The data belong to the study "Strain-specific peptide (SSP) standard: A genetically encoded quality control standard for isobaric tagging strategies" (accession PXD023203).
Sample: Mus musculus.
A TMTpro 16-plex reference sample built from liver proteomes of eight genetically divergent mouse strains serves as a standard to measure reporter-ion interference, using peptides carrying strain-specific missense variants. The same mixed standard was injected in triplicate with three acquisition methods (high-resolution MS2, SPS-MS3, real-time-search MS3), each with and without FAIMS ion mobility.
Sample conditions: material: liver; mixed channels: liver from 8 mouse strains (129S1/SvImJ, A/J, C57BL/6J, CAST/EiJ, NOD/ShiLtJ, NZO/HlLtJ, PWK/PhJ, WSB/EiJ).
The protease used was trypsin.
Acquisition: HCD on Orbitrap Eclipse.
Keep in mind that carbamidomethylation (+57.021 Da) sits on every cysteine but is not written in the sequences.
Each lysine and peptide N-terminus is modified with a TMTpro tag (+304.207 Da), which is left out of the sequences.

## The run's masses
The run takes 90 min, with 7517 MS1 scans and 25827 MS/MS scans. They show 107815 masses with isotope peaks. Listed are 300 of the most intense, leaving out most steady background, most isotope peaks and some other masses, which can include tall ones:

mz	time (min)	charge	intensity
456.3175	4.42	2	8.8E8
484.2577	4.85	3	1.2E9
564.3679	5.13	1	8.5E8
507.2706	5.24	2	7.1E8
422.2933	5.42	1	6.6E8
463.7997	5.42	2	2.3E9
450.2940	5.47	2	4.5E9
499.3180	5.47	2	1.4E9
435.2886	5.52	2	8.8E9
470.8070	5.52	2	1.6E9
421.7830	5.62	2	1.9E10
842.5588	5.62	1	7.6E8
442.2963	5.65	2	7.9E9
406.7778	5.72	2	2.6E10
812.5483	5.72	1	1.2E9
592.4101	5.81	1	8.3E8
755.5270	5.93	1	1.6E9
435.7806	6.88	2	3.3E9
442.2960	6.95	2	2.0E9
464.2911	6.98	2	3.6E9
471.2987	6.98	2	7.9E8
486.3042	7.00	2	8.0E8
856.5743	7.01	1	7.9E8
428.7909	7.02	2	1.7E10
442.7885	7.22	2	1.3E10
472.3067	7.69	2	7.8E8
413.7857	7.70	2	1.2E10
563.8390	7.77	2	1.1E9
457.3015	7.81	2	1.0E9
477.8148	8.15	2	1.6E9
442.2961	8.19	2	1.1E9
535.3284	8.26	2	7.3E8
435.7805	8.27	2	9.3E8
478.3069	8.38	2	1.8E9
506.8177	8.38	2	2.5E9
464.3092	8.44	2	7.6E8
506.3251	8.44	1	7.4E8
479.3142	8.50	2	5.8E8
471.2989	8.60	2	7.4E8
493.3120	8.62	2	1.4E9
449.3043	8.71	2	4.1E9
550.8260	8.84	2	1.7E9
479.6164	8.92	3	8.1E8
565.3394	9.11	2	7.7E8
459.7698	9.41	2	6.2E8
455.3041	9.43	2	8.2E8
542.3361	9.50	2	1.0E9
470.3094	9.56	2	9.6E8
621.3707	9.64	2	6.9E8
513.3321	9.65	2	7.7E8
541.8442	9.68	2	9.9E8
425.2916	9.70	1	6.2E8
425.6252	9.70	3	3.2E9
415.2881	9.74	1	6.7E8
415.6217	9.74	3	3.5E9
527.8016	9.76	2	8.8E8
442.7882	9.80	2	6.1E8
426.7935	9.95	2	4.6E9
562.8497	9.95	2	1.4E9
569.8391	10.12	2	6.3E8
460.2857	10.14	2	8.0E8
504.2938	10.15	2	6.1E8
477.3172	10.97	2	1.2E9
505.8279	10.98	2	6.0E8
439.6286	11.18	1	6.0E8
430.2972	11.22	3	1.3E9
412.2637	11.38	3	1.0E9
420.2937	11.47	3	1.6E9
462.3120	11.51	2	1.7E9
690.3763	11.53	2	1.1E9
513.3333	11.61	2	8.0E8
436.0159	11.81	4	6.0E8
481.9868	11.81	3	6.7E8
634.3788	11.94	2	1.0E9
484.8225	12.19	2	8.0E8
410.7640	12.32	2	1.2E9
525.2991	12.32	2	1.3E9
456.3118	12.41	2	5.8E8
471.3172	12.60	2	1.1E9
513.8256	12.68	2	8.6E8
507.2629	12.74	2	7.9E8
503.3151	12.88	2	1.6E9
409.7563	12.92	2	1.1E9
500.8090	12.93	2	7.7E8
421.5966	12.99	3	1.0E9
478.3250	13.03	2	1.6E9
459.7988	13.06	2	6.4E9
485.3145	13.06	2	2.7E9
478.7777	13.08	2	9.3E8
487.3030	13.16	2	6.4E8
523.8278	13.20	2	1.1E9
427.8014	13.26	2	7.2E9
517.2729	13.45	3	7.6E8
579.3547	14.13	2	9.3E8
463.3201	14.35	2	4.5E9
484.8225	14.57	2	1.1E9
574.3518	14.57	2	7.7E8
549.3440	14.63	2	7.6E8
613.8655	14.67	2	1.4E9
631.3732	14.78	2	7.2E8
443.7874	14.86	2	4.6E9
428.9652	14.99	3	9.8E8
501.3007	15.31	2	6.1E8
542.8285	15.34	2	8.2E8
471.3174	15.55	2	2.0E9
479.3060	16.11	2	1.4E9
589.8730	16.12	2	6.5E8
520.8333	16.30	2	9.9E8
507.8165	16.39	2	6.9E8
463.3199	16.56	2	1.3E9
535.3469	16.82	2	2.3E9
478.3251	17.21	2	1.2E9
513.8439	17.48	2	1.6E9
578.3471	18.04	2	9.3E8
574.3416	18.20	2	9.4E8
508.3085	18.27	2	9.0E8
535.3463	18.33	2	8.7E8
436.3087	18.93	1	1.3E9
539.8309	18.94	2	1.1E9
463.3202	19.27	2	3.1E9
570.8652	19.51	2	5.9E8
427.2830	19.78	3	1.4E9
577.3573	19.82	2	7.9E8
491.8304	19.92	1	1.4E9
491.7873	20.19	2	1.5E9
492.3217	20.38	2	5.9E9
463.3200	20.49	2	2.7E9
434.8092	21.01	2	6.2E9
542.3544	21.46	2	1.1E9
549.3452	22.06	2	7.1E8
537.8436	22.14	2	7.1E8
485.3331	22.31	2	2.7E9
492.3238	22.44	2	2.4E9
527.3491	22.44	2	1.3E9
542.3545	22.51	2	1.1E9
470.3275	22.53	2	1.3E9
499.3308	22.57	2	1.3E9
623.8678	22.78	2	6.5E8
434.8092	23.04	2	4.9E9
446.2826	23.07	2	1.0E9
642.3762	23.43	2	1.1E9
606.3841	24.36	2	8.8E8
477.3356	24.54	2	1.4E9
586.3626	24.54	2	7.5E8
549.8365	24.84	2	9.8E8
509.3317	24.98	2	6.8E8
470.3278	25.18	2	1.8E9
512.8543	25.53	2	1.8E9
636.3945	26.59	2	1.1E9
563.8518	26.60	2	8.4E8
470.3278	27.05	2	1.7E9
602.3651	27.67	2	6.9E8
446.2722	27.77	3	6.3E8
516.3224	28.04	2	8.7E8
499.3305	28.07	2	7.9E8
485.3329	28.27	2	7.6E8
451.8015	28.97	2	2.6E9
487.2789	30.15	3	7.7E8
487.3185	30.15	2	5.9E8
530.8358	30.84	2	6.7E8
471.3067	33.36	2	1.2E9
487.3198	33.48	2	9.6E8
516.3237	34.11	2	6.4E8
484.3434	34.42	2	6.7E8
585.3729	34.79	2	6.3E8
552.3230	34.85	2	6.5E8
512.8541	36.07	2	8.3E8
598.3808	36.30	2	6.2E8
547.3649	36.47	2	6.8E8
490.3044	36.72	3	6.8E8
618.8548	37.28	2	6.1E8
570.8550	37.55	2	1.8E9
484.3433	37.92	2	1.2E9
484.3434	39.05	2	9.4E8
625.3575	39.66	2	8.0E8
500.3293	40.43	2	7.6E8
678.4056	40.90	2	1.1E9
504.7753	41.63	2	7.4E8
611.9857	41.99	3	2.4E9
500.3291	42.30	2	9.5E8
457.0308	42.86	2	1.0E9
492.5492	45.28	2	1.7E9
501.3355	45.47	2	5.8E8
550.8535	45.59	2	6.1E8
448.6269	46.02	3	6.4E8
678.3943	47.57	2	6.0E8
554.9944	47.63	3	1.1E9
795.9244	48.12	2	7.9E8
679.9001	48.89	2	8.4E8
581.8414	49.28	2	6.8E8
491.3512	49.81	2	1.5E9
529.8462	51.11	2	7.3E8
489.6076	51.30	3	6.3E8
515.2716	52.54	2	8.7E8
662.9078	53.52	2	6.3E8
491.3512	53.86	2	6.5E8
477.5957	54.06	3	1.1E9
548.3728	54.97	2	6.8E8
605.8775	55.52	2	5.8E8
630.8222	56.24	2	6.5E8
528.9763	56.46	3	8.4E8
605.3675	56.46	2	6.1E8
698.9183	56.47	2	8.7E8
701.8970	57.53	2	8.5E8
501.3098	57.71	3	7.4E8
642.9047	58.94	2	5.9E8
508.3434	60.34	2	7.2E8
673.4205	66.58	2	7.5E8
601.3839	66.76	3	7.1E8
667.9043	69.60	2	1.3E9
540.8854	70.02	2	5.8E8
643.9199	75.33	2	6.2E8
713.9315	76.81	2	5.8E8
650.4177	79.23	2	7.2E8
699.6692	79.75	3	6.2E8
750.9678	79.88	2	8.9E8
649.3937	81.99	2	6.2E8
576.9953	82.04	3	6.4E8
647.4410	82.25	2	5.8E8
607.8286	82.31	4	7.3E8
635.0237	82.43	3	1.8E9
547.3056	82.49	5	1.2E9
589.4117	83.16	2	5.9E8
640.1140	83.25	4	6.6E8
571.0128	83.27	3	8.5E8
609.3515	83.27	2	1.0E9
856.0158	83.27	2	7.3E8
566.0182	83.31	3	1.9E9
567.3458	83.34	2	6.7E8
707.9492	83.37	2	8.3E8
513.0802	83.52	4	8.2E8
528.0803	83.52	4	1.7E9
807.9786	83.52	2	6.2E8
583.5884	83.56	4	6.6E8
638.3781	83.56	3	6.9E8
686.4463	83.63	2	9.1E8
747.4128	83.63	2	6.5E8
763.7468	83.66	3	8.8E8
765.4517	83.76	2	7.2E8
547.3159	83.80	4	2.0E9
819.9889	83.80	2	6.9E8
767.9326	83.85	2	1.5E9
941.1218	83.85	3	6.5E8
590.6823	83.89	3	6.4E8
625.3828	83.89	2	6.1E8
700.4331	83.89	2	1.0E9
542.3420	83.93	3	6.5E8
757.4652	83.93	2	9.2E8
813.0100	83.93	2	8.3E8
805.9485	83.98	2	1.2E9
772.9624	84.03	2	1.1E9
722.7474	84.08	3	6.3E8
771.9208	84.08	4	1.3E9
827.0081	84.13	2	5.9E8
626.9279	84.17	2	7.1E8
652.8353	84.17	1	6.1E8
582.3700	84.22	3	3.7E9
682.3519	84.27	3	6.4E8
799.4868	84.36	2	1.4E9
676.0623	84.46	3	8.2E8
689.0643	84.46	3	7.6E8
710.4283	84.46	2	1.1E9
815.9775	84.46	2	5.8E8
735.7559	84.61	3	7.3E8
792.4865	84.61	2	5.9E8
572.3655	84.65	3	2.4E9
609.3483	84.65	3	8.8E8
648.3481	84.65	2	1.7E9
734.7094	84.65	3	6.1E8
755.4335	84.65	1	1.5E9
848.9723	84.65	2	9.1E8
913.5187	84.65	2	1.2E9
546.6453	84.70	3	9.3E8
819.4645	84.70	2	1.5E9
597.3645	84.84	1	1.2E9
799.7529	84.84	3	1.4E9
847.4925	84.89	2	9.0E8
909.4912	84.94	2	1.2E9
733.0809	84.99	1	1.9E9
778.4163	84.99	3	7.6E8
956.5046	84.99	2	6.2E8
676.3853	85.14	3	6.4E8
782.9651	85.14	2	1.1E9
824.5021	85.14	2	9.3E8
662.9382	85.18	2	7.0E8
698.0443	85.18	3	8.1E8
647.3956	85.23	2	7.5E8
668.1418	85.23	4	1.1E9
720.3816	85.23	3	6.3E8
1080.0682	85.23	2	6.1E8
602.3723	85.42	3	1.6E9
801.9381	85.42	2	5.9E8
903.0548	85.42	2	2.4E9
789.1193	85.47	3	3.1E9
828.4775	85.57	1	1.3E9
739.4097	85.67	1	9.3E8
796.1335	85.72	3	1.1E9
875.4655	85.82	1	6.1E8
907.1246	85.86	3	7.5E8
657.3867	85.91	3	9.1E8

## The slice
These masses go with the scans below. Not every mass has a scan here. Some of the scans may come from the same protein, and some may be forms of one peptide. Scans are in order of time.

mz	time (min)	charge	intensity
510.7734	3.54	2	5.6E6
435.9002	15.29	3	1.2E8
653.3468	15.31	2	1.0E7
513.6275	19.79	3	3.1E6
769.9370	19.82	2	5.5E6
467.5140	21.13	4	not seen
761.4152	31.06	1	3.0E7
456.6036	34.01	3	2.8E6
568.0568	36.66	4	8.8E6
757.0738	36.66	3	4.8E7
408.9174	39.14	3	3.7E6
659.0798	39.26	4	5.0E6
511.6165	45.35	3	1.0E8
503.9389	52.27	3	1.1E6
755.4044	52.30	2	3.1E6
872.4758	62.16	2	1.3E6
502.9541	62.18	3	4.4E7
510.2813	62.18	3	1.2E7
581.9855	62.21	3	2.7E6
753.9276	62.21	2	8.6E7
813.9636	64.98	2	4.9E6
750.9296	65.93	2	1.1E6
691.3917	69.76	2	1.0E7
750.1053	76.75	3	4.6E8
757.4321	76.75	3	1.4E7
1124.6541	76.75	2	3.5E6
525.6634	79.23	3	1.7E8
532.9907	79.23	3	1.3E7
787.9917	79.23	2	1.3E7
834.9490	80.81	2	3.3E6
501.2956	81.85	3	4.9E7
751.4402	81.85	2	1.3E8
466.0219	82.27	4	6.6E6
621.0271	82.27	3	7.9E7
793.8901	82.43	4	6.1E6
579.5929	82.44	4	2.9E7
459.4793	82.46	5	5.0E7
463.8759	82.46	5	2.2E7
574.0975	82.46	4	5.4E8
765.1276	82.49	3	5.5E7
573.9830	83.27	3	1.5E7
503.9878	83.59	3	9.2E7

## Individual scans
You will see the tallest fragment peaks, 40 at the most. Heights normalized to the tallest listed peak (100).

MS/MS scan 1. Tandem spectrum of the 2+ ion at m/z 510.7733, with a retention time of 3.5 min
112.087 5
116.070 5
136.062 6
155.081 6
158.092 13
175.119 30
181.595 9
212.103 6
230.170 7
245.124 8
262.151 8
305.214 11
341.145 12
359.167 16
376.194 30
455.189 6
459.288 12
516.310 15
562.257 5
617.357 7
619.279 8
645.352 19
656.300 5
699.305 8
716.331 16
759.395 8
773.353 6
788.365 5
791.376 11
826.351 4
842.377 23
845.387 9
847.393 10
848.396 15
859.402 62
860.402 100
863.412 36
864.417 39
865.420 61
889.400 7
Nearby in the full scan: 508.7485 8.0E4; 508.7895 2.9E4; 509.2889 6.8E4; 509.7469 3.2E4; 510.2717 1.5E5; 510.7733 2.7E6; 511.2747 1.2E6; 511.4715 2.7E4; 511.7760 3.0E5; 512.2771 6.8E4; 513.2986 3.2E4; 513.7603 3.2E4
Explained peaks:
175.119 y1 +R
262.151 y2 +S
376.194 y3 +N
562.257 y5 +GE
619.279 y6 +G
459.288 b2 +PG
516.310 b3 +G
645.352 b4 +E
759.395 b5 +N
158.092 y1-NH3
245.124 y2-NH3
359.167 y3-NH3
617.357 a4
112.087 R-NH3 immonium
305.214 tag ion
Assignment: PGGENSR (99%)
Source protein: Sterol carrier protein 2 (Scp2, P32020)

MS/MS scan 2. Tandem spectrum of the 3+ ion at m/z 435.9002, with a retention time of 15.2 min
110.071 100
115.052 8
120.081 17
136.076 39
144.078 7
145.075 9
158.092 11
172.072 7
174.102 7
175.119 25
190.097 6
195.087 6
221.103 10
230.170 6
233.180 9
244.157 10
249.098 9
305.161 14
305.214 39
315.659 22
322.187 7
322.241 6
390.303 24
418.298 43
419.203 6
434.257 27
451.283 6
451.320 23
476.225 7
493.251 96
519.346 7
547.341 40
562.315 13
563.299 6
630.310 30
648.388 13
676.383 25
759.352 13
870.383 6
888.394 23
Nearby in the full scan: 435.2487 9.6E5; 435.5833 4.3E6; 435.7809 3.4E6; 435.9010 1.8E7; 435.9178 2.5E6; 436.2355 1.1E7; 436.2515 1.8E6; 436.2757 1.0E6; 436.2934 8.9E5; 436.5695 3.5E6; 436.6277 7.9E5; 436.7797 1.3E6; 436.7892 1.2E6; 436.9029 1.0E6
Explained peaks:
175.119 y1 +R
322.187 y2 +F
493.251 y4 +GN
630.310 y5 +H
315.659 y5 2+
759.352 y6 +E
888.394 y7 +E
418.298 b1 +I
547.341 b2 +E
676.383 b3 +E
158.092 y1-NH3
305.161 y2-NH3
419.203 y3-NH3
476.225 y4-NH3
870.383 y7-H2O
390.303 a1
519.346 a2
648.388 a3
144.078 internal-GN-CO
172.072 internal-GN
195.087 internal-HG
110.071 H immonium
120.081 F immonium
305.214 tag ion
Assignment: IEEHGNFR (99%)
Source protein: Major urinary protein 17 (Mup17, B5X0G2)

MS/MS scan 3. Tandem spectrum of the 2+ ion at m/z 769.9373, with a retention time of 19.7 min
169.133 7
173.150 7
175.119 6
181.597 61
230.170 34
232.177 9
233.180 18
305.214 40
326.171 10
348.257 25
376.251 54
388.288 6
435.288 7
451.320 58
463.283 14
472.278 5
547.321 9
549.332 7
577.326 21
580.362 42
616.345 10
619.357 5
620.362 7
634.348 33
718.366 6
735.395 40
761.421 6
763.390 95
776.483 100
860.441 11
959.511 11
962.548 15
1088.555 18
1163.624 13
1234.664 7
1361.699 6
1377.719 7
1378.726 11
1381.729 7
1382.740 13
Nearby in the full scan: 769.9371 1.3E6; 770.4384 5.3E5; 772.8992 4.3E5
Explained peaks:
451.320 y1 +K
580.362 y2 +E
776.483 y4 +PV
962.548 y6 +GE
1163.624 y8 +SN
376.251 b1 +A
463.283 b2 +S
577.326 b3 +N
634.348 b4 +G
763.390 b5 +E
860.441 b6 +P
959.511 b7 +V
1088.555 b8 +E
348.257 a1
435.288 a2
549.332 a3
735.395 a5
761.421 precursor-NH3 2+
326.171 internal-EPV
305.214 tag ion
Assignment: ASNGEPVEK (99%)
Source protein: Migration and invasion enhancer 1 (Mien1, Q9CQ86)

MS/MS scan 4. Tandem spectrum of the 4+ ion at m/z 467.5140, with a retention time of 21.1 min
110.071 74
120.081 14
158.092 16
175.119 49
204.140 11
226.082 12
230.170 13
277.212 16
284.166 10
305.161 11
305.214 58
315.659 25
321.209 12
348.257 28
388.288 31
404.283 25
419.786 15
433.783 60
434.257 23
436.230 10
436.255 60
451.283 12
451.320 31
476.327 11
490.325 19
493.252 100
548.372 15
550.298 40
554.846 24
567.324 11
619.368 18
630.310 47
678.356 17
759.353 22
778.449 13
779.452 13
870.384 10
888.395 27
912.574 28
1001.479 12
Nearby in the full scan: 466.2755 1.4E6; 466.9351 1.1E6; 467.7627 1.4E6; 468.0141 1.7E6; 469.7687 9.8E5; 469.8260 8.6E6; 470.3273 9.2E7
Against scan 2, this peptide measures about 561.35 Da heavier. The peaks in common include scan 2's y1, y4, y5, y5 2+, y6 and y7.
Explained peaks:
175.119 y1 +R
436.230 y3 +NF
493.252 y4 +G
630.310 y5 +H
315.659 y5 2+
759.353 y6 +E
888.395 y7 +E
1001.479 y8 +I
434.257 b1 +E
433.783 b2 2+ +K
490.325 b3 2+ +I
554.846 b4 2+ +E
619.368 b5 2+ +E
158.092 y1-NH3
305.161 y2-NH3
870.384 y7-H2O
110.071 H immonium
120.081 F immonium
305.214 tag ion
Assignment: EKIEEHGNFR (99%)
Source protein: Major urinary protein 17 (Mup17, B5X0G2)

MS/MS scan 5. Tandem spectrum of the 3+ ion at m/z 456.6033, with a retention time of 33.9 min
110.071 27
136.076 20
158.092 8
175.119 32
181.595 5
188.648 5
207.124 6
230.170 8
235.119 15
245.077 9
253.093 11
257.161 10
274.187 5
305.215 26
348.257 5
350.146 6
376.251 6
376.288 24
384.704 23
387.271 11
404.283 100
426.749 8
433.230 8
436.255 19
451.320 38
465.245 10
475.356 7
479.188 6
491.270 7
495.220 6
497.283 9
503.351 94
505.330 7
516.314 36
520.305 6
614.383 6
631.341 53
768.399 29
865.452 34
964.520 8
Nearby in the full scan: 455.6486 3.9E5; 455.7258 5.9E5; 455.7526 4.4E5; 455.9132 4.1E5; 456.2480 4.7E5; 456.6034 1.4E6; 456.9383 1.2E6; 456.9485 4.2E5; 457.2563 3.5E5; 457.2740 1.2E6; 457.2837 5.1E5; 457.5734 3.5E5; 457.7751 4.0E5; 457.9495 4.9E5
Explained peaks:
175.119 y1 +R
274.187 y2 +V
387.271 y3 +I
516.314 y4 +E
631.341 y5 +D
768.399 y6 +H
384.704 y6 2+
865.452 y7 +P
433.230 y7 2+
964.520 y8 +V
404.283 b1 +V
503.351 b2 +V
426.749 b5 2+ +PHD
491.270 b6 2+ +E
158.092 y1-NH3
257.161 y2-NH3
376.288 a1
475.356 a2
207.124 internal-PH-CO
235.119 internal-PH
245.077 internal-DE
253.093 internal-HD
350.146 internal-PHD
479.188 internal-PHDE
495.220 internal-HDEI
110.071 H immonium
305.215 tag ion
Assignment: VVPHDEIVR (99%)
Source protein: Phosphatidylcholine translocator ABCB4 (Abcb4, P21440)

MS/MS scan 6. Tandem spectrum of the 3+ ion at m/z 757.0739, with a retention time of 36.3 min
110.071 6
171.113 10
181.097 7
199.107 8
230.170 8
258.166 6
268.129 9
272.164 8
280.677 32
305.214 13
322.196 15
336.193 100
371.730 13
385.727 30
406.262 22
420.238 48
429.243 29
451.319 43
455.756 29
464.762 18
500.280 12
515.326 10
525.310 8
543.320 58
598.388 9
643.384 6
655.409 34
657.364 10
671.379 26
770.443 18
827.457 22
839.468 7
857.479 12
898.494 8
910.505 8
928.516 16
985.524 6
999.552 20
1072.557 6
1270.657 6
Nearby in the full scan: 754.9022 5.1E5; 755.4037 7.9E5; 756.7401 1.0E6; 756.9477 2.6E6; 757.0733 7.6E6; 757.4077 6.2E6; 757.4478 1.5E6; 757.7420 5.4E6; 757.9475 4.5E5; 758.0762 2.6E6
Explained peaks:
451.319 y1 +K
598.388 y2 +F
655.409 y3 +G
827.457 y5 +GD
898.494 y6 +A
985.524 y7 +S
1072.557 y8 +S
1270.657 y10 +PT
406.262 b1 +T
543.320 b2 +H
272.164 b2 2+
671.379 b3 +Q
336.193 b3 2+
770.443 b4 +V
385.727 b4 2+
857.479 b5 +S
429.243 b5 2+
928.516 b6 +A
464.762 b6 2+
999.552 b7 +A
500.280 b7 2+
525.310 b2-H2O
839.468 b5-H2O
420.238 b5-H2O 2+
910.505 b6-H2O
455.756 b6-H2O 2+
515.326 a2
643.384 a3
171.113 internal-PT-CO
181.097 internal-PT-H2O
199.107 internal-PT
110.071 H immonium
305.214 tag ion
Assignment: THQVSAAPTSSAGDGFK (99%)
Source protein: Sterol carrier protein 2 (Scp2, P32020)

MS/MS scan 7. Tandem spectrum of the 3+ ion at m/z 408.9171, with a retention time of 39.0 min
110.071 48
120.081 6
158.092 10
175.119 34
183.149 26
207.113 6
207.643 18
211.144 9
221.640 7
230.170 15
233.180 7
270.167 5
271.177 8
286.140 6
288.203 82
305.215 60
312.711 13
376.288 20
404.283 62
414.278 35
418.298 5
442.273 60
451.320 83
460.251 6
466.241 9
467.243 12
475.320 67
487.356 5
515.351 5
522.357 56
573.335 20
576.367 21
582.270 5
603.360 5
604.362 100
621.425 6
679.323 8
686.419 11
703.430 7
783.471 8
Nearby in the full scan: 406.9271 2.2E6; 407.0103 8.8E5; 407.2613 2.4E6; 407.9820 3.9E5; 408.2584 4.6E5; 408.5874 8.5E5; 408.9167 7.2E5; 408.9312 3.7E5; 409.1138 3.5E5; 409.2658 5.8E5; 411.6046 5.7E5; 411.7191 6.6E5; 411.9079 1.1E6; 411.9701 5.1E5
Explained peaks:
175.119 y1 +R
288.203 y2 +I
460.251 y4 +GD
573.335 y5 +I
686.419 y6 +L
783.471 y7 +P
442.273 b1 +H
221.640 b1 2+
270.167 b2 2+ +P
158.092 y1-NH3
271.177 y2-NH3
414.278 a1
286.140 internal-IGD
110.071 H immonium
305.215 tag ion
Assignment: HPLIGDIR (98%)
Source protein: Ethanolamine-phosphate phospho-lyase (Etnppl, Q8BWU8) (or a close relative)

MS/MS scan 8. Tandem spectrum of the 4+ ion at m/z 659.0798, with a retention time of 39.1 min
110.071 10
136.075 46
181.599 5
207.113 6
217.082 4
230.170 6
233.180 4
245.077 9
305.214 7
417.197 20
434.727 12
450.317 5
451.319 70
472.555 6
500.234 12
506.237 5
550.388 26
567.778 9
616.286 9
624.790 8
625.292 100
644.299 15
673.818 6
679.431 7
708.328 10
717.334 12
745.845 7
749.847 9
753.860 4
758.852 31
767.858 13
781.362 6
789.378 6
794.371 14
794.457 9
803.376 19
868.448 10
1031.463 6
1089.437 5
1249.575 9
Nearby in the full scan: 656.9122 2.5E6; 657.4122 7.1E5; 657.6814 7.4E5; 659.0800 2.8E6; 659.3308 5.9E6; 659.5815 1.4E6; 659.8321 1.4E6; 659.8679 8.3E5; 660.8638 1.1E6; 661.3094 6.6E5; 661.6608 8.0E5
Explained peaks:
451.319 y1 +K
550.388 y2 +V
679.431 y3 +E
794.457 y4 +D
868.448 b4
434.727 b4 2+
567.778 b6 2+ +HE
1249.575 b7 +D
625.292 b7 2+
417.197 b7 3+
673.818 b8 2+ +P
717.334 b9 2+ +S
767.858 b10 2+ +T
803.376 b11 2+ +A
616.286 b7-H2O 2+
708.328 b9-H2O 2+
758.852 b10-H2O 2+
794.371 b11-H2O 2+
217.082 internal-ED-CO
245.077 internal-ED
110.071 H immonium
136.075 Y immonium
305.214 tag ion
Assignment: YREDHEDPSTAYADEVK (99%)
Source protein: Ethanolamine-phosphate phospho-lyase (Etnppl, Q8BWU8)

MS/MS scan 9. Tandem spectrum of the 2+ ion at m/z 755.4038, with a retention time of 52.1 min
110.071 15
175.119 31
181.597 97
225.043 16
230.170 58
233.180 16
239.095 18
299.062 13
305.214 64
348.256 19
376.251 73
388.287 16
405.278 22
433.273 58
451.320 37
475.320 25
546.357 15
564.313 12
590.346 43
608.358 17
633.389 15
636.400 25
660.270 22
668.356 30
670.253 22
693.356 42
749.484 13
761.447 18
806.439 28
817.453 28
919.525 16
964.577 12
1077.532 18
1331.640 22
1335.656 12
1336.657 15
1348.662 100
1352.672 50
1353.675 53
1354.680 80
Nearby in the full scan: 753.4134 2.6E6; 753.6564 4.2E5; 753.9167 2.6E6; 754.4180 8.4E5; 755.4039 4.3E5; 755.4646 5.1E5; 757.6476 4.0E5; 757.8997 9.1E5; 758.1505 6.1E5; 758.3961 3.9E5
Explained peaks:
175.119 y1 +R
817.453 y7
1077.532 y9 +ME
433.273 b1 +Q
564.313 b2 +M
693.356 b3 +E
806.439 b4 +L
919.525 b5 +L
405.278 a1
305.214 tag ion
Assignment: QMELLNTNSR (99%)
Source protein: Ethanolamine-phosphate phospho-lyase (Etnppl, Q8BWU8)

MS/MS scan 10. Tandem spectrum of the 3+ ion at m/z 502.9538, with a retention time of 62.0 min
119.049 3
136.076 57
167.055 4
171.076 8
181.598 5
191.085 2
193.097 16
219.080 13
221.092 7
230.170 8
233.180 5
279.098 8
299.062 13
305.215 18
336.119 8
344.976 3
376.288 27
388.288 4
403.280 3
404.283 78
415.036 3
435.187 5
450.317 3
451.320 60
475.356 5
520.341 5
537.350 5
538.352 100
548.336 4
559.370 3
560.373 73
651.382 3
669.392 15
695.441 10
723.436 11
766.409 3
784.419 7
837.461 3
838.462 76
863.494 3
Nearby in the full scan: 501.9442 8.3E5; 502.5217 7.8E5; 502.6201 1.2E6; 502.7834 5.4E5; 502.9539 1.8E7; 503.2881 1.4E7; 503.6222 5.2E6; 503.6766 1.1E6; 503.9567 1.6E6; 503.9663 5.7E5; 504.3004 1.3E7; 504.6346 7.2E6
Explained peaks:
451.320 y1 +K
538.352 y2 +S
669.392 y3 +M
784.419 y4 +D
404.283 b1 +V
560.373 b3 +VG
723.436 b4 +Y
838.462 b5 +D
520.341 y2-H2O
651.382 y3-H2O
766.409 y4-H2O
376.288 a1
475.356 a2
695.441 a4
191.085 internal-MS-CO
193.097 internal-GY-CO
219.080 internal-MS
221.092 internal-GY
279.098 internal-YD
336.119 internal-GYD
435.187 internal-VGYD
136.076 Y immonium
305.215 tag ion
Assignment: VVGYDMSK (99%)
Source protein: Sterol carrier protein 2 (Scp2, P32020)

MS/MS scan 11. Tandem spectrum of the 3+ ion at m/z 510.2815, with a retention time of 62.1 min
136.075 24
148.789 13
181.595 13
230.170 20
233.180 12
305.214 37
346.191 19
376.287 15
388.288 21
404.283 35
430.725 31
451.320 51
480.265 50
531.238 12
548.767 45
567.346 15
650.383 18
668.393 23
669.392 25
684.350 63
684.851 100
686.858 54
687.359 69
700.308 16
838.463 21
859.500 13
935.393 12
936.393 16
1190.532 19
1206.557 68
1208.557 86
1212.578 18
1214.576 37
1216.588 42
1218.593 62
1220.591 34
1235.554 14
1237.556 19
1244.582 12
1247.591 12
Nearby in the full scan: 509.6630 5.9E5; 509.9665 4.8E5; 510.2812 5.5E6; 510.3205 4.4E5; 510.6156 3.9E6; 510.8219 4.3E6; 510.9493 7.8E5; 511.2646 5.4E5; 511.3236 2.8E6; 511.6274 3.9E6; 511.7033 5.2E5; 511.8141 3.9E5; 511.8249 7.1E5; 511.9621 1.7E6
Explained peaks:
451.320 y1 +K
669.392 y3 +MS
404.283 b1 +V
376.287 a1
136.075 Y immonium
305.214 tag ion
Assignment: VVGYDMSK with a sodium ion in place of a proton (+21.982 Da); the site is not settled (35%)
Source protein: Sterol carrier protein 2 (Scp2, P32020), if the peptide is right

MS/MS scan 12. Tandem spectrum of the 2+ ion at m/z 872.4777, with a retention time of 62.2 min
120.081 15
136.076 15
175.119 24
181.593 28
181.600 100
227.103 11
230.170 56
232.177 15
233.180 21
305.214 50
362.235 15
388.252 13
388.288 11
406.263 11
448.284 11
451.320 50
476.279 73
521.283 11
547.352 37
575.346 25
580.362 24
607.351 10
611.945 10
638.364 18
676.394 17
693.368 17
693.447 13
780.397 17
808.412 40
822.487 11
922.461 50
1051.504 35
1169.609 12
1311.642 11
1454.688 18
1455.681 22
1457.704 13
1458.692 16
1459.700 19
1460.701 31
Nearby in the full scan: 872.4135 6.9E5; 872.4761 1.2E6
Explained peaks:
451.320 y1 +K
580.362 y2 +E
693.447 y3 +I
822.487 y4 +E
1169.609 y7 +TMD
362.235 b1 +G
476.279 b2 +N
575.346 b3 +V
676.394 b4 +T
922.461 b6 +MD
1051.504 b7 +E
448.284 a2
547.352 a3
305.214 tag ion
Assignment: GNVTMDEIEK (99%)
Source protein: Phosphatidylcholine translocator ABCB4 (Abcb4, P21440)

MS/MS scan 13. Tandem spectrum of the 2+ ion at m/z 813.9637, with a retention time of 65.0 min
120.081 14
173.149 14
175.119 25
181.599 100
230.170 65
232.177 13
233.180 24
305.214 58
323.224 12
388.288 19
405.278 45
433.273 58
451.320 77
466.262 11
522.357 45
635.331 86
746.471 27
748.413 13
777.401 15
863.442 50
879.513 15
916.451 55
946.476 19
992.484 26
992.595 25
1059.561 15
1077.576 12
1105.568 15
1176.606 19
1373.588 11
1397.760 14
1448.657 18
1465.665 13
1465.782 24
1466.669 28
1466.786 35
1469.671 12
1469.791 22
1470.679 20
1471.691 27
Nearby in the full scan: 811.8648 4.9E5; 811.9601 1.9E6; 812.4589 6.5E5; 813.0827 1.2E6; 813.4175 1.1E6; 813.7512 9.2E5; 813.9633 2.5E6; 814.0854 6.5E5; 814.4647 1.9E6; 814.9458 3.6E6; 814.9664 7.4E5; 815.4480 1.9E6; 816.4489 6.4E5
Explained peaks:
451.320 y1 +K
522.357 y2 +A
879.513 y5 +DEL
433.273 b1 +Q
748.413 b4 +VSE
863.442 b5 +D
992.484 b6 +E
1105.568 b7 +L
1176.606 b8 +A
746.471 y4-H2O
1077.576 y7-H2O
405.278 a1
305.214 tag ion
Assignment: QVSEDELAK (99%)
Source protein: 4930503L19Rik (4930503L19Rik, G8CZ47)

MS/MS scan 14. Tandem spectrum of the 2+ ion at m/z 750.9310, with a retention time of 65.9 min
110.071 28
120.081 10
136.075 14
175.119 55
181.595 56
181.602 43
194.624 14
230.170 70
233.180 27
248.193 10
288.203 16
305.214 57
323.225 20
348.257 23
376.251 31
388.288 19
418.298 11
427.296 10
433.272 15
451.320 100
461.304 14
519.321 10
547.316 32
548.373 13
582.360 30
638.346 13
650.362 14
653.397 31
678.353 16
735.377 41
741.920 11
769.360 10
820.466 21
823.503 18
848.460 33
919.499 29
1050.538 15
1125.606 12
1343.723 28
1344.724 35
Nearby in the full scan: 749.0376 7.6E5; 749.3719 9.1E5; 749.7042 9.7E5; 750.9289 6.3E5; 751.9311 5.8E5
Explained peaks:
451.320 y1 +K
582.360 y2 +M
653.397 y3 +A
823.503 y5 +GL
1125.606 y8 +GNM
376.251 b1 +A
433.272 b2 +G
547.316 b3 +N
678.353 b4 +M
735.377 b5 +G
848.460 b6 +L
919.499 b7 +A
1050.538 b8 +M
348.257 a1
519.321 a3
650.362 a4
820.466 a6
741.920 precursor-H2O 2+
305.214 tag ion
Assignment: AGNMGLAMK (99%)
Source protein: Sterol carrier protein 2 (Scp2, P32020)

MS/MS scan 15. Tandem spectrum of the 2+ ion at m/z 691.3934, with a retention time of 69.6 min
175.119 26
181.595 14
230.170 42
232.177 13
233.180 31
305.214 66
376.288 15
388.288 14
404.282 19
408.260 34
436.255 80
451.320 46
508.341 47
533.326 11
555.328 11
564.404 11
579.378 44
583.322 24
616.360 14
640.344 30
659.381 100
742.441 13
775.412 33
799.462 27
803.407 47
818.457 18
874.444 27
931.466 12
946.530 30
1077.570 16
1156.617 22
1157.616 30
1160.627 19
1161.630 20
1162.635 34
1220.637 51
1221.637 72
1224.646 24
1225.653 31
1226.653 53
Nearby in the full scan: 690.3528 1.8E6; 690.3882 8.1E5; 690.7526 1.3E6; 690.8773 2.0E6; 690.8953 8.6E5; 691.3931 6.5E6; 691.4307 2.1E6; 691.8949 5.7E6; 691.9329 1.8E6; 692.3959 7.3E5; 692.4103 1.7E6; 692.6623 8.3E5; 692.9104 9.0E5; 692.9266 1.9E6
Explained peaks:
451.320 y1 +K
508.341 y2 +G
579.378 y3 +A
742.441 y4 +Y
799.462 y5 +G
946.530 y6 +F
436.255 b1 +M
583.322 b2 +F
640.344 b3 +G
803.407 b4 +Y
874.444 b5 +A
931.466 b6 +G
408.260 a1
555.328 a2
775.412 a4
305.214 tag ion
Assignment: MFGYAGK (99%)
Source protein: Sterol carrier protein 2 (Scp2, P32020)

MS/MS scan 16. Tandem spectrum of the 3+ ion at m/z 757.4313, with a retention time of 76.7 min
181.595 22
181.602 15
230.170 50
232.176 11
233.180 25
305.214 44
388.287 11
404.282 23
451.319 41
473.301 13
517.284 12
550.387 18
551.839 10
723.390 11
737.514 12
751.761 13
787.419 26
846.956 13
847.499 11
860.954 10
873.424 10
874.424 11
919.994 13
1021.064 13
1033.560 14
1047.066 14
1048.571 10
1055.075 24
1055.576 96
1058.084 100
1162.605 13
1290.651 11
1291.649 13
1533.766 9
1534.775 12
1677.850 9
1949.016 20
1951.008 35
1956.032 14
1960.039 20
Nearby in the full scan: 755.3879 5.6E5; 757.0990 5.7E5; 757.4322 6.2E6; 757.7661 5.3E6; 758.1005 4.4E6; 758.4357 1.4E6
Explained peaks:
451.319 y1 +K
550.387 y2 +V
1033.560 y6
517.284 y6 2+
1162.605 y7 +E
1291.649 y8 +E
1533.766 y10 +LE
737.514 b1 +K
723.390 b7 2+
787.419 b8 2+ +Q
860.954 b9 2+ +F
751.761 precursor-NH3 3+
305.214 tag ion
1534.775 y10 13C
Assignment: KLEEEGEQFVK + a sodium ion in place of a proton (+21.982 Da) (site open) (90%)
Source protein: Sterol carrier protein 2 (Scp2, P32020)

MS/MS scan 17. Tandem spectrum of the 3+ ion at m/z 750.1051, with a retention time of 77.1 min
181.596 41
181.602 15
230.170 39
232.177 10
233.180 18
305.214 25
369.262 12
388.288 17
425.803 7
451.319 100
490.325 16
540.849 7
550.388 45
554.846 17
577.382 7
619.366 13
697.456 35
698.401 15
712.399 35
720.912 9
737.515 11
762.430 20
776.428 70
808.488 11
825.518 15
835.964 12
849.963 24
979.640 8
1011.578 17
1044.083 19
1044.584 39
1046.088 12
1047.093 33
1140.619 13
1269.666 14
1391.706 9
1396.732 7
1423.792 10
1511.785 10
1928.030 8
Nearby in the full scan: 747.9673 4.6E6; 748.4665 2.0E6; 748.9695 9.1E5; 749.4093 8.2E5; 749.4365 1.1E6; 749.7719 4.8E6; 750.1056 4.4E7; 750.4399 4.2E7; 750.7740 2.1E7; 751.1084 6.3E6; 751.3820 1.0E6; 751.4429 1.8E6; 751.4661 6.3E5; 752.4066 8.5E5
Against scan 16, the neutral mass is about 21.98 Da lighter. Recurring here: scan 16's b1, y1 and y2. Shifted by that mass, divided by the ion's charge: that scan's b7 2+ to 712.399, b8 2+ to 776.428, b9 2+ to 849.963, y6 to 1011.578, y7 to 1140.619.
Explained peaks:
451.319 y1 +K
550.388 y2 +V
697.456 y3 +F
825.518 y4 +Q
1011.578 y6 +GE
1140.619 y7 +E
1269.666 y8 +E
1511.785 y10 +LE
737.515 b1 +K
369.262 b1 2+
425.803 b2 2+ +L
979.640 b3 +E
490.325 b3 2+
554.846 b4 2+ +E
619.366 b5 2+ +E
1423.792 b7 +GE
712.399 b7 2+
776.428 b8 2+ +Q
849.963 b9 2+ +F
808.488 y4-NH3
305.214 tag ion
Assignment: KLEEEGEQFVK (99%)
Source protein: Sterol carrier protein 2 (Scp2, P32020)

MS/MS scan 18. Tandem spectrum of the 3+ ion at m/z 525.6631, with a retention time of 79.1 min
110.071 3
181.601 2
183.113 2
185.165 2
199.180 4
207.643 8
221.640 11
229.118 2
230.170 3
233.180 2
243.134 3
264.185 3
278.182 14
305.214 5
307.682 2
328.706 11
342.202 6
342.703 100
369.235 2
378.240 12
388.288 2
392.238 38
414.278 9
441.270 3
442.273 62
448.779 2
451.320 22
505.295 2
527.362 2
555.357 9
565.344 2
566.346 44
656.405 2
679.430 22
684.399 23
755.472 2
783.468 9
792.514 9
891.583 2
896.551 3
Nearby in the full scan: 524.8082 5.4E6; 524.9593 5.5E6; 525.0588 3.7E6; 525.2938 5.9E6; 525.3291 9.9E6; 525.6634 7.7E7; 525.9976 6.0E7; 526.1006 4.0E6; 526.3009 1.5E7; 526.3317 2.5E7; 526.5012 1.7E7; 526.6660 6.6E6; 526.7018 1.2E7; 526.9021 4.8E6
Explained peaks:
451.320 y1 +K
566.346 y2 +D
679.430 y3 +I
792.514 y4 +L
891.583 y5 +V
442.273 b1 +H
221.640 b1 2+
555.357 b2 +I
278.182 b2 2+
684.399 b3 +E
342.703 b3 2+
783.468 b4 +V
392.238 b4 2+
896.551 b5 +L
448.779 b5 2+
414.278 a1
527.362 a2
656.405 a3
755.472 a4
229.118 internal-EV
243.134 internal-IE
342.202 internal-IEV
441.270 internal-VLID
110.071 H immonium
305.214 tag ion
Assignment: HIEVLIDK (99%)
Source protein: Sterol carrier protein 2 (Scp2, P32020)

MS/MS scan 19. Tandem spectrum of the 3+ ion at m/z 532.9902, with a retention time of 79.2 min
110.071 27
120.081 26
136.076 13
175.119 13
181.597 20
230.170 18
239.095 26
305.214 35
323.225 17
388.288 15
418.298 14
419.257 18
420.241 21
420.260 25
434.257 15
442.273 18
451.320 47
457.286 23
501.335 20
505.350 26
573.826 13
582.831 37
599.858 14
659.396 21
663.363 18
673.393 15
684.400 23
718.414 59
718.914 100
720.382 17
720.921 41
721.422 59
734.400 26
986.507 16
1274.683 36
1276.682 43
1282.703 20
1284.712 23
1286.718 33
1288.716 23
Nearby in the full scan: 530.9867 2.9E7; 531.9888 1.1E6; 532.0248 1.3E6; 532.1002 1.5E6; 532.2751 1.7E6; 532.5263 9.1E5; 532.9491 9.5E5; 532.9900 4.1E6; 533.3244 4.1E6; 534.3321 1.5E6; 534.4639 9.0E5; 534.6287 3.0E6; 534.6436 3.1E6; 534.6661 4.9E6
Explained peaks: nothing assigned
Assignment: no reliable match

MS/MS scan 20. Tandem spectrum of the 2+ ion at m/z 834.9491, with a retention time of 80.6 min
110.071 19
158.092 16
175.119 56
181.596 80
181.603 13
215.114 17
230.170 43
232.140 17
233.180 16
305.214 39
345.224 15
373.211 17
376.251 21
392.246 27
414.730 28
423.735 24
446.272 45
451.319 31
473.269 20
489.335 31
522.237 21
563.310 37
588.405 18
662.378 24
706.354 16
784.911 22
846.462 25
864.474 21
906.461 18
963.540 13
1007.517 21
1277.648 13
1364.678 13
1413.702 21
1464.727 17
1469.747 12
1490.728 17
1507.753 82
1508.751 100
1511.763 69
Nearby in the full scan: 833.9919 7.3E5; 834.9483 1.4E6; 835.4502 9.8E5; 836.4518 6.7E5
Explained peaks:
175.119 y1 +R
232.140 y2 +G
345.224 y3 +I
446.272 y4 +T
706.354 y6 +ME
906.461 y8 +TV
1007.517 y9 +T
1277.648 y12 +GNV
392.246 b1 +S
563.310 b3 +GN
662.378 b4 +V
864.474 b6 +TT
963.540 b7 +V
158.092 y1-NH3
215.114 y2-NH3
846.462 b6-H2O
305.214 tag ion
Assignment: SGNVTTVMETIGR (99%)
Source protein: Complex I assembly factor ACAD9, mitochondrial (Acad9, Q8JZN5)

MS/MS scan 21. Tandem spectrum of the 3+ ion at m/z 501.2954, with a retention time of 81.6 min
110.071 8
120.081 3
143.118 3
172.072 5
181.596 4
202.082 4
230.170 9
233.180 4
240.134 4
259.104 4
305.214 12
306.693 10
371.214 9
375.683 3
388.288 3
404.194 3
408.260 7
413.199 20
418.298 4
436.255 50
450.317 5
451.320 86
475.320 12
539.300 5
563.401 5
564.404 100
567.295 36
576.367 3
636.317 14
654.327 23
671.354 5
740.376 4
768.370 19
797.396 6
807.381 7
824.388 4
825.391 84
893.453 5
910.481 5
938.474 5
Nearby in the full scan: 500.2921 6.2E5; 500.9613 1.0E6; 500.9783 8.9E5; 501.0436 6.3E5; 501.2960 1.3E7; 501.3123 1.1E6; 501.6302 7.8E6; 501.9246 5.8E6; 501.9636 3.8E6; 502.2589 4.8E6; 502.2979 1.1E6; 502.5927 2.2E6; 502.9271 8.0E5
Explained peaks:
451.320 y1 +K
564.404 y2 +L
436.255 b1 +M
567.295 b2 +M
654.327 b3 +S
768.370 b4 +N
825.391 b5 +G
938.474 b6 +I
636.317 b3-H2O
807.381 b5-H2O
408.260 a1
539.300 a2
740.376 a4
797.396 a5
910.481 a6
172.072 internal-NG
202.082 internal-SN
259.104 internal-SNG
305.214 tag ion
Assignment: MMSNGILK (99%)
Source protein: Adenosylhomocysteinase (Ahcy, P50247)

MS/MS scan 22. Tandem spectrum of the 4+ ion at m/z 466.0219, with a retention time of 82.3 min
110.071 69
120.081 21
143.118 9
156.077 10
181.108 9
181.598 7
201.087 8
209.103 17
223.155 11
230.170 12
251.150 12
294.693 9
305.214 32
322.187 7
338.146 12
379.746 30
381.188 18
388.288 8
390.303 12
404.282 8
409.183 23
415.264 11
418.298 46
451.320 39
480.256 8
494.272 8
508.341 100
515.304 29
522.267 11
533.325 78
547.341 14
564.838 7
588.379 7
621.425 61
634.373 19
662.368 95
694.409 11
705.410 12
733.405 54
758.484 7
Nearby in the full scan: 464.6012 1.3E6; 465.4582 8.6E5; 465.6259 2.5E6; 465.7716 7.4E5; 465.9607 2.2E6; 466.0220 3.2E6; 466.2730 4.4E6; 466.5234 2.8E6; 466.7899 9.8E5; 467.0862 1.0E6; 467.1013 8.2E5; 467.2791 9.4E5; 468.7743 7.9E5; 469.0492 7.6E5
Explained peaks:
451.320 y1 +K
508.341 y2 +G
621.425 y3 +L
758.484 y4 +H
379.746 y4 2+
415.264 y5 2+ +A
515.304 y7 2+ +AE
564.838 y8 2+ +V
418.298 b1 +L
533.325 b2 +D
662.368 b3 +E
733.405 b4 +A
390.303 a1
634.373 a3
705.410 a4
181.108 internal-AH-CO
201.087 internal-EA
209.103 internal-AH
223.155 internal-HL-CO
251.150 internal-HL
322.187 internal-AHL
338.146 internal-EAH
409.183 internal-AEAH
110.071 H immonium
305.214 tag ion
Assignment: LDEAVAEAHLGK (99%)
Source protein: Adenosylhomocysteinase (Ahcy, P50247)

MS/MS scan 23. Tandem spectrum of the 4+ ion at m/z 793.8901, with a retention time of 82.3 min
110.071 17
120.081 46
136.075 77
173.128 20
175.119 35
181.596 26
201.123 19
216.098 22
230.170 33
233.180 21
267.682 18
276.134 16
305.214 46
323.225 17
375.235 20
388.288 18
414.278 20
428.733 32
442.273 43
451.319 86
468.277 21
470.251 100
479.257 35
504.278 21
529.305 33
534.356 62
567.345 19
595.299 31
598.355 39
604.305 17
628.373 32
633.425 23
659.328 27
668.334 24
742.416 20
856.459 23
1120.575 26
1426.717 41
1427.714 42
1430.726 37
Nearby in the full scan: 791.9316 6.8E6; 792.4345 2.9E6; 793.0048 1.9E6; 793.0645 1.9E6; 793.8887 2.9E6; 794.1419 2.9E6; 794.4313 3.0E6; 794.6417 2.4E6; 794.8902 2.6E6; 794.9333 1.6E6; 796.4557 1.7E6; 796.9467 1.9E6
Explained peaks:
451.319 y1 +K
598.355 y2 +M[+15.9949]
442.273 b1 +H
529.305 b2 +S
628.373 b3 +V
742.416 b4 +N
856.459 b5 +N
428.733 b5 2+
479.257 b6 2+ +T
1120.575 b7 +Y
604.305 b8 2+ +S
668.334 b9 2+ +Q
534.356 y2-CH4SO
633.425 y3-CH4SO
470.251 b6-H2O 2+
595.299 b8-H2O 2+
659.328 b9-H2O 2+
414.278 a1
173.128 internal-SL-CO
201.123 internal-SL
216.098 internal-NT
276.134 internal-QF
110.071 H immonium
120.081 F immonium
136.075 Y immonium
305.214 tag ion
Assignment: HSVNNTYSQFQDEYSLEEVM[+15.9949]K (99%)
Source protein: Sterol carrier protein 2 (Scp2, P32020)

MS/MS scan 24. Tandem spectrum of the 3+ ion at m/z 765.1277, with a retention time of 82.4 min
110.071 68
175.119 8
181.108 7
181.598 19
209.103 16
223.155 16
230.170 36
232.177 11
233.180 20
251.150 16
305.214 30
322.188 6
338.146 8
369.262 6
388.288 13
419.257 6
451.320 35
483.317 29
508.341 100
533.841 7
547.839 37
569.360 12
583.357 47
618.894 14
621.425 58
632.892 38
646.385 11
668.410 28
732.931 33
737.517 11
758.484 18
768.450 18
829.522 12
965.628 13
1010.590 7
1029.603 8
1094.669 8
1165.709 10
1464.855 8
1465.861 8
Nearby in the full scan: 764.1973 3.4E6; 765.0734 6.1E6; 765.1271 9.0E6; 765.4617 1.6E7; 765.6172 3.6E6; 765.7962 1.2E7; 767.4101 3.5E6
Compared with scan 22, the neutral mass is about 432.30 Da heavier. Shared peaks include that scan's y1, y2, y3 and y4. Moved by the same mass: scan 22's b2 to 965.628 (b3 here), b3 to 1094.669 (b4 here), b4 to 1165.709 (b5 here).
Explained peaks:
451.320 y1 +K
508.341 y2 +G
621.425 y3 +L
758.484 y4 +H
829.522 y5 +A
1029.603 y7 +AE
737.517 b1 +K
369.262 b1 2+
965.628 b3 +LD
483.317 b3 2+
1094.669 b4 +E
547.839 b4 2+
1165.709 b5 +A
583.357 b5 2+
632.892 b6 2+ +V
668.410 b7 2+ +A
1464.855 b8 +E
732.931 b8 2+
768.450 b9 2+ +A
181.108 internal-AH-CO
209.103 internal-AH
223.155 internal-HL-CO
251.150 internal-HL
322.188 internal-AHL
338.146 internal-EAH
110.071 H immonium
305.214 tag ion
1465.861 b8 13C
Assignment: KLDEAVAEAHLGK (99%)
Source protein: Adenosylhomocysteinase (Ahcy, P50247)

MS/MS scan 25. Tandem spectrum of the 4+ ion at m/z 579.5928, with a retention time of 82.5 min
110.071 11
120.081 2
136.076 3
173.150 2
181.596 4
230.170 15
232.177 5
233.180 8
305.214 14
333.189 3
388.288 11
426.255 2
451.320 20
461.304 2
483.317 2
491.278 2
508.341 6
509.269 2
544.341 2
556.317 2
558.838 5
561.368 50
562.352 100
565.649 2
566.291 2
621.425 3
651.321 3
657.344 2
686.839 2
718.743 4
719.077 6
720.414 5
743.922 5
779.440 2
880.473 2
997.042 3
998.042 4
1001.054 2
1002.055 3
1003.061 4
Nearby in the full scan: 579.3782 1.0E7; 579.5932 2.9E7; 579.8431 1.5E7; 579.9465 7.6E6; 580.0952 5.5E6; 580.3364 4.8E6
Compared with scan 24, the neutral mass is about 21.98 Da heavier. Recurring here: scan 24's b3 2+, y1, y2 and y3. Moved by the same mass, divided by the ion's charge: that scan's b8 2+ to 743.922, b9 2+ to 779.440.
Explained peaks:
451.320 y1 +K
508.341 y2 +G
621.425 y3 +L
483.317 b3 2+ +KLD
743.922 b8 2+
779.440 b9 2+ +A
565.649 b10 3+ +H
110.071 H immonium
305.214 tag ion
Assignment: KLDEAVAEAHLGK and a sodium ion in place of a proton (+21.982 Da), position not fixed by the fragments (90%)
Source protein: Adenosylhomocysteinase (Ahcy, P50247)

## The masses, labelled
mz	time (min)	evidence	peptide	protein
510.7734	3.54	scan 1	PGGENSR	Scp2
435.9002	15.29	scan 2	IEEHGNFR	Mup17
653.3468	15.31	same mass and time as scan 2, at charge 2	IEEHGNFR	Mup17
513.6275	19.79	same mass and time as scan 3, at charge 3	ASNGEPVEK	Mien1
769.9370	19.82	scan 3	ASNGEPVEK	Mien1
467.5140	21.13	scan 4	EKIEEHGNFR	Mup17
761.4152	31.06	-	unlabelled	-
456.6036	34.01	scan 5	VVPHDEIVR	Abcb4
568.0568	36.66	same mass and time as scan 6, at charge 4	THQVSAAPTSSAGDGFK	Scp2
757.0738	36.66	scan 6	THQVSAAPTSSAGDGFK	Scp2
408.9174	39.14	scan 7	HPLIGDIR	Etnppl (or a close relative)
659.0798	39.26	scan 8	YREDHEDPSTAYADEVK	Etnppl
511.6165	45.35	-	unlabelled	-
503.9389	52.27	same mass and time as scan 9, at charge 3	QMELLNTNSR	Etnppl
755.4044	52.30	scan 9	QMELLNTNSR	Etnppl
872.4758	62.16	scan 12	GNVTMDEIEK	Abcb4
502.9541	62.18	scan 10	VVGYDMSK	Scp2
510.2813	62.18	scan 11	VVGYDMSK with a sodium ion in place of a proton (+21.982 Da); the site is not settled (only a guess)	Scp2, if the peptide is right
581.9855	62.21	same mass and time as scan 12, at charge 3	GNVTMDEIEK	Abcb4
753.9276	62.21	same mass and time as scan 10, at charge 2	VVGYDMSK	Scp2
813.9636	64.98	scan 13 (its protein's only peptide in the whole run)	QVSEDELAK	4930503L19Rik (G8CZ47) (rests on one peptide)
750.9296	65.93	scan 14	AGNMGLAMK	Scp2
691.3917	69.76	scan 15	MFGYAGK	Scp2
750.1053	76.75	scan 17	KLEEEGEQFVK	Scp2
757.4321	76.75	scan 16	KLEEEGEQFVK + a sodium ion in place of a proton (+21.982 Da) (site open)	Scp2
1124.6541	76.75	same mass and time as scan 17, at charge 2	KLEEEGEQFVK	Scp2
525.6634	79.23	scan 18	HIEVLIDK	Scp2
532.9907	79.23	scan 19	unlabelled	-
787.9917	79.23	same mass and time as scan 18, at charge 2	HIEVLIDK	Scp2
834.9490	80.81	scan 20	SGNVTTVMETIGR	Acad9
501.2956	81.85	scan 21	MMSNGILK	Ahcy
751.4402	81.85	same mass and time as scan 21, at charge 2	MMSNGILK	Ahcy
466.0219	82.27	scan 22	LDEAVAEAHLGK	Ahcy
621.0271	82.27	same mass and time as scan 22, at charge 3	LDEAVAEAHLGK	Ahcy
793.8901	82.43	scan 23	HSVNNTYSQFQDEYSLEEVM[+15.9949]K	Scp2
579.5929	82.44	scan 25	KLDEAVAEAHLGK plus a sodium ion in place of a proton (+21.982 Da), site not determined	Ahcy
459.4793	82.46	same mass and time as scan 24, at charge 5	KLDEAVAEAHLGK	Ahcy
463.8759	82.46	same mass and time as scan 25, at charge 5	KLDEAVAEAHLGK with a sodium ion in place of a proton (+21.982 Da); the site is not settled	Ahcy
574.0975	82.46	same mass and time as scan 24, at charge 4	KLDEAVAEAHLGK	Ahcy
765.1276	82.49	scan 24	KLDEAVAEAHLGK	Ahcy
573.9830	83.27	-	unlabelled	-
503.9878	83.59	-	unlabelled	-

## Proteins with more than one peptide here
- Scans 1, 6, 10, 14, 15, 16, 17, 18 and 23: 8 peptides of Sterol carrier protein 2 (Scp2, P32020). These scans cover residues 27-33, 143-150, 162-168, 191-211, 275-282, 416-432, 443-453 and 526-534 of its 547 residues. Scan 11 may belong here too.
- Scans 2 and 4: 2 peptides of Major urinary protein 17 (Mup17, B5X0G2). These scans cover residues 48-57 of its 180 residues.
- Scans 5 and 12: 2 peptides of Phosphatidylcholine translocator ABCB4 (Abcb4, P21440). These scans cover residues 492-501 and 1135-1143 of its 1276 residues.
- Scans 7, 8 and 9: 3 peptides of Ethanolamine-phosphate phospho-lyase (Etnppl, Q8BWU8). These scans cover residues 73-82, 178-194 and 354-361 of its 499 residues. 1 of the peptides could also come from a close relative.
- Scans 21, 22, 24 and 25: 3 peptides of Adenosylhomocysteinase (Ahcy, P50247). These scans cover residues 167-174 and 389-401 of its 432 residues.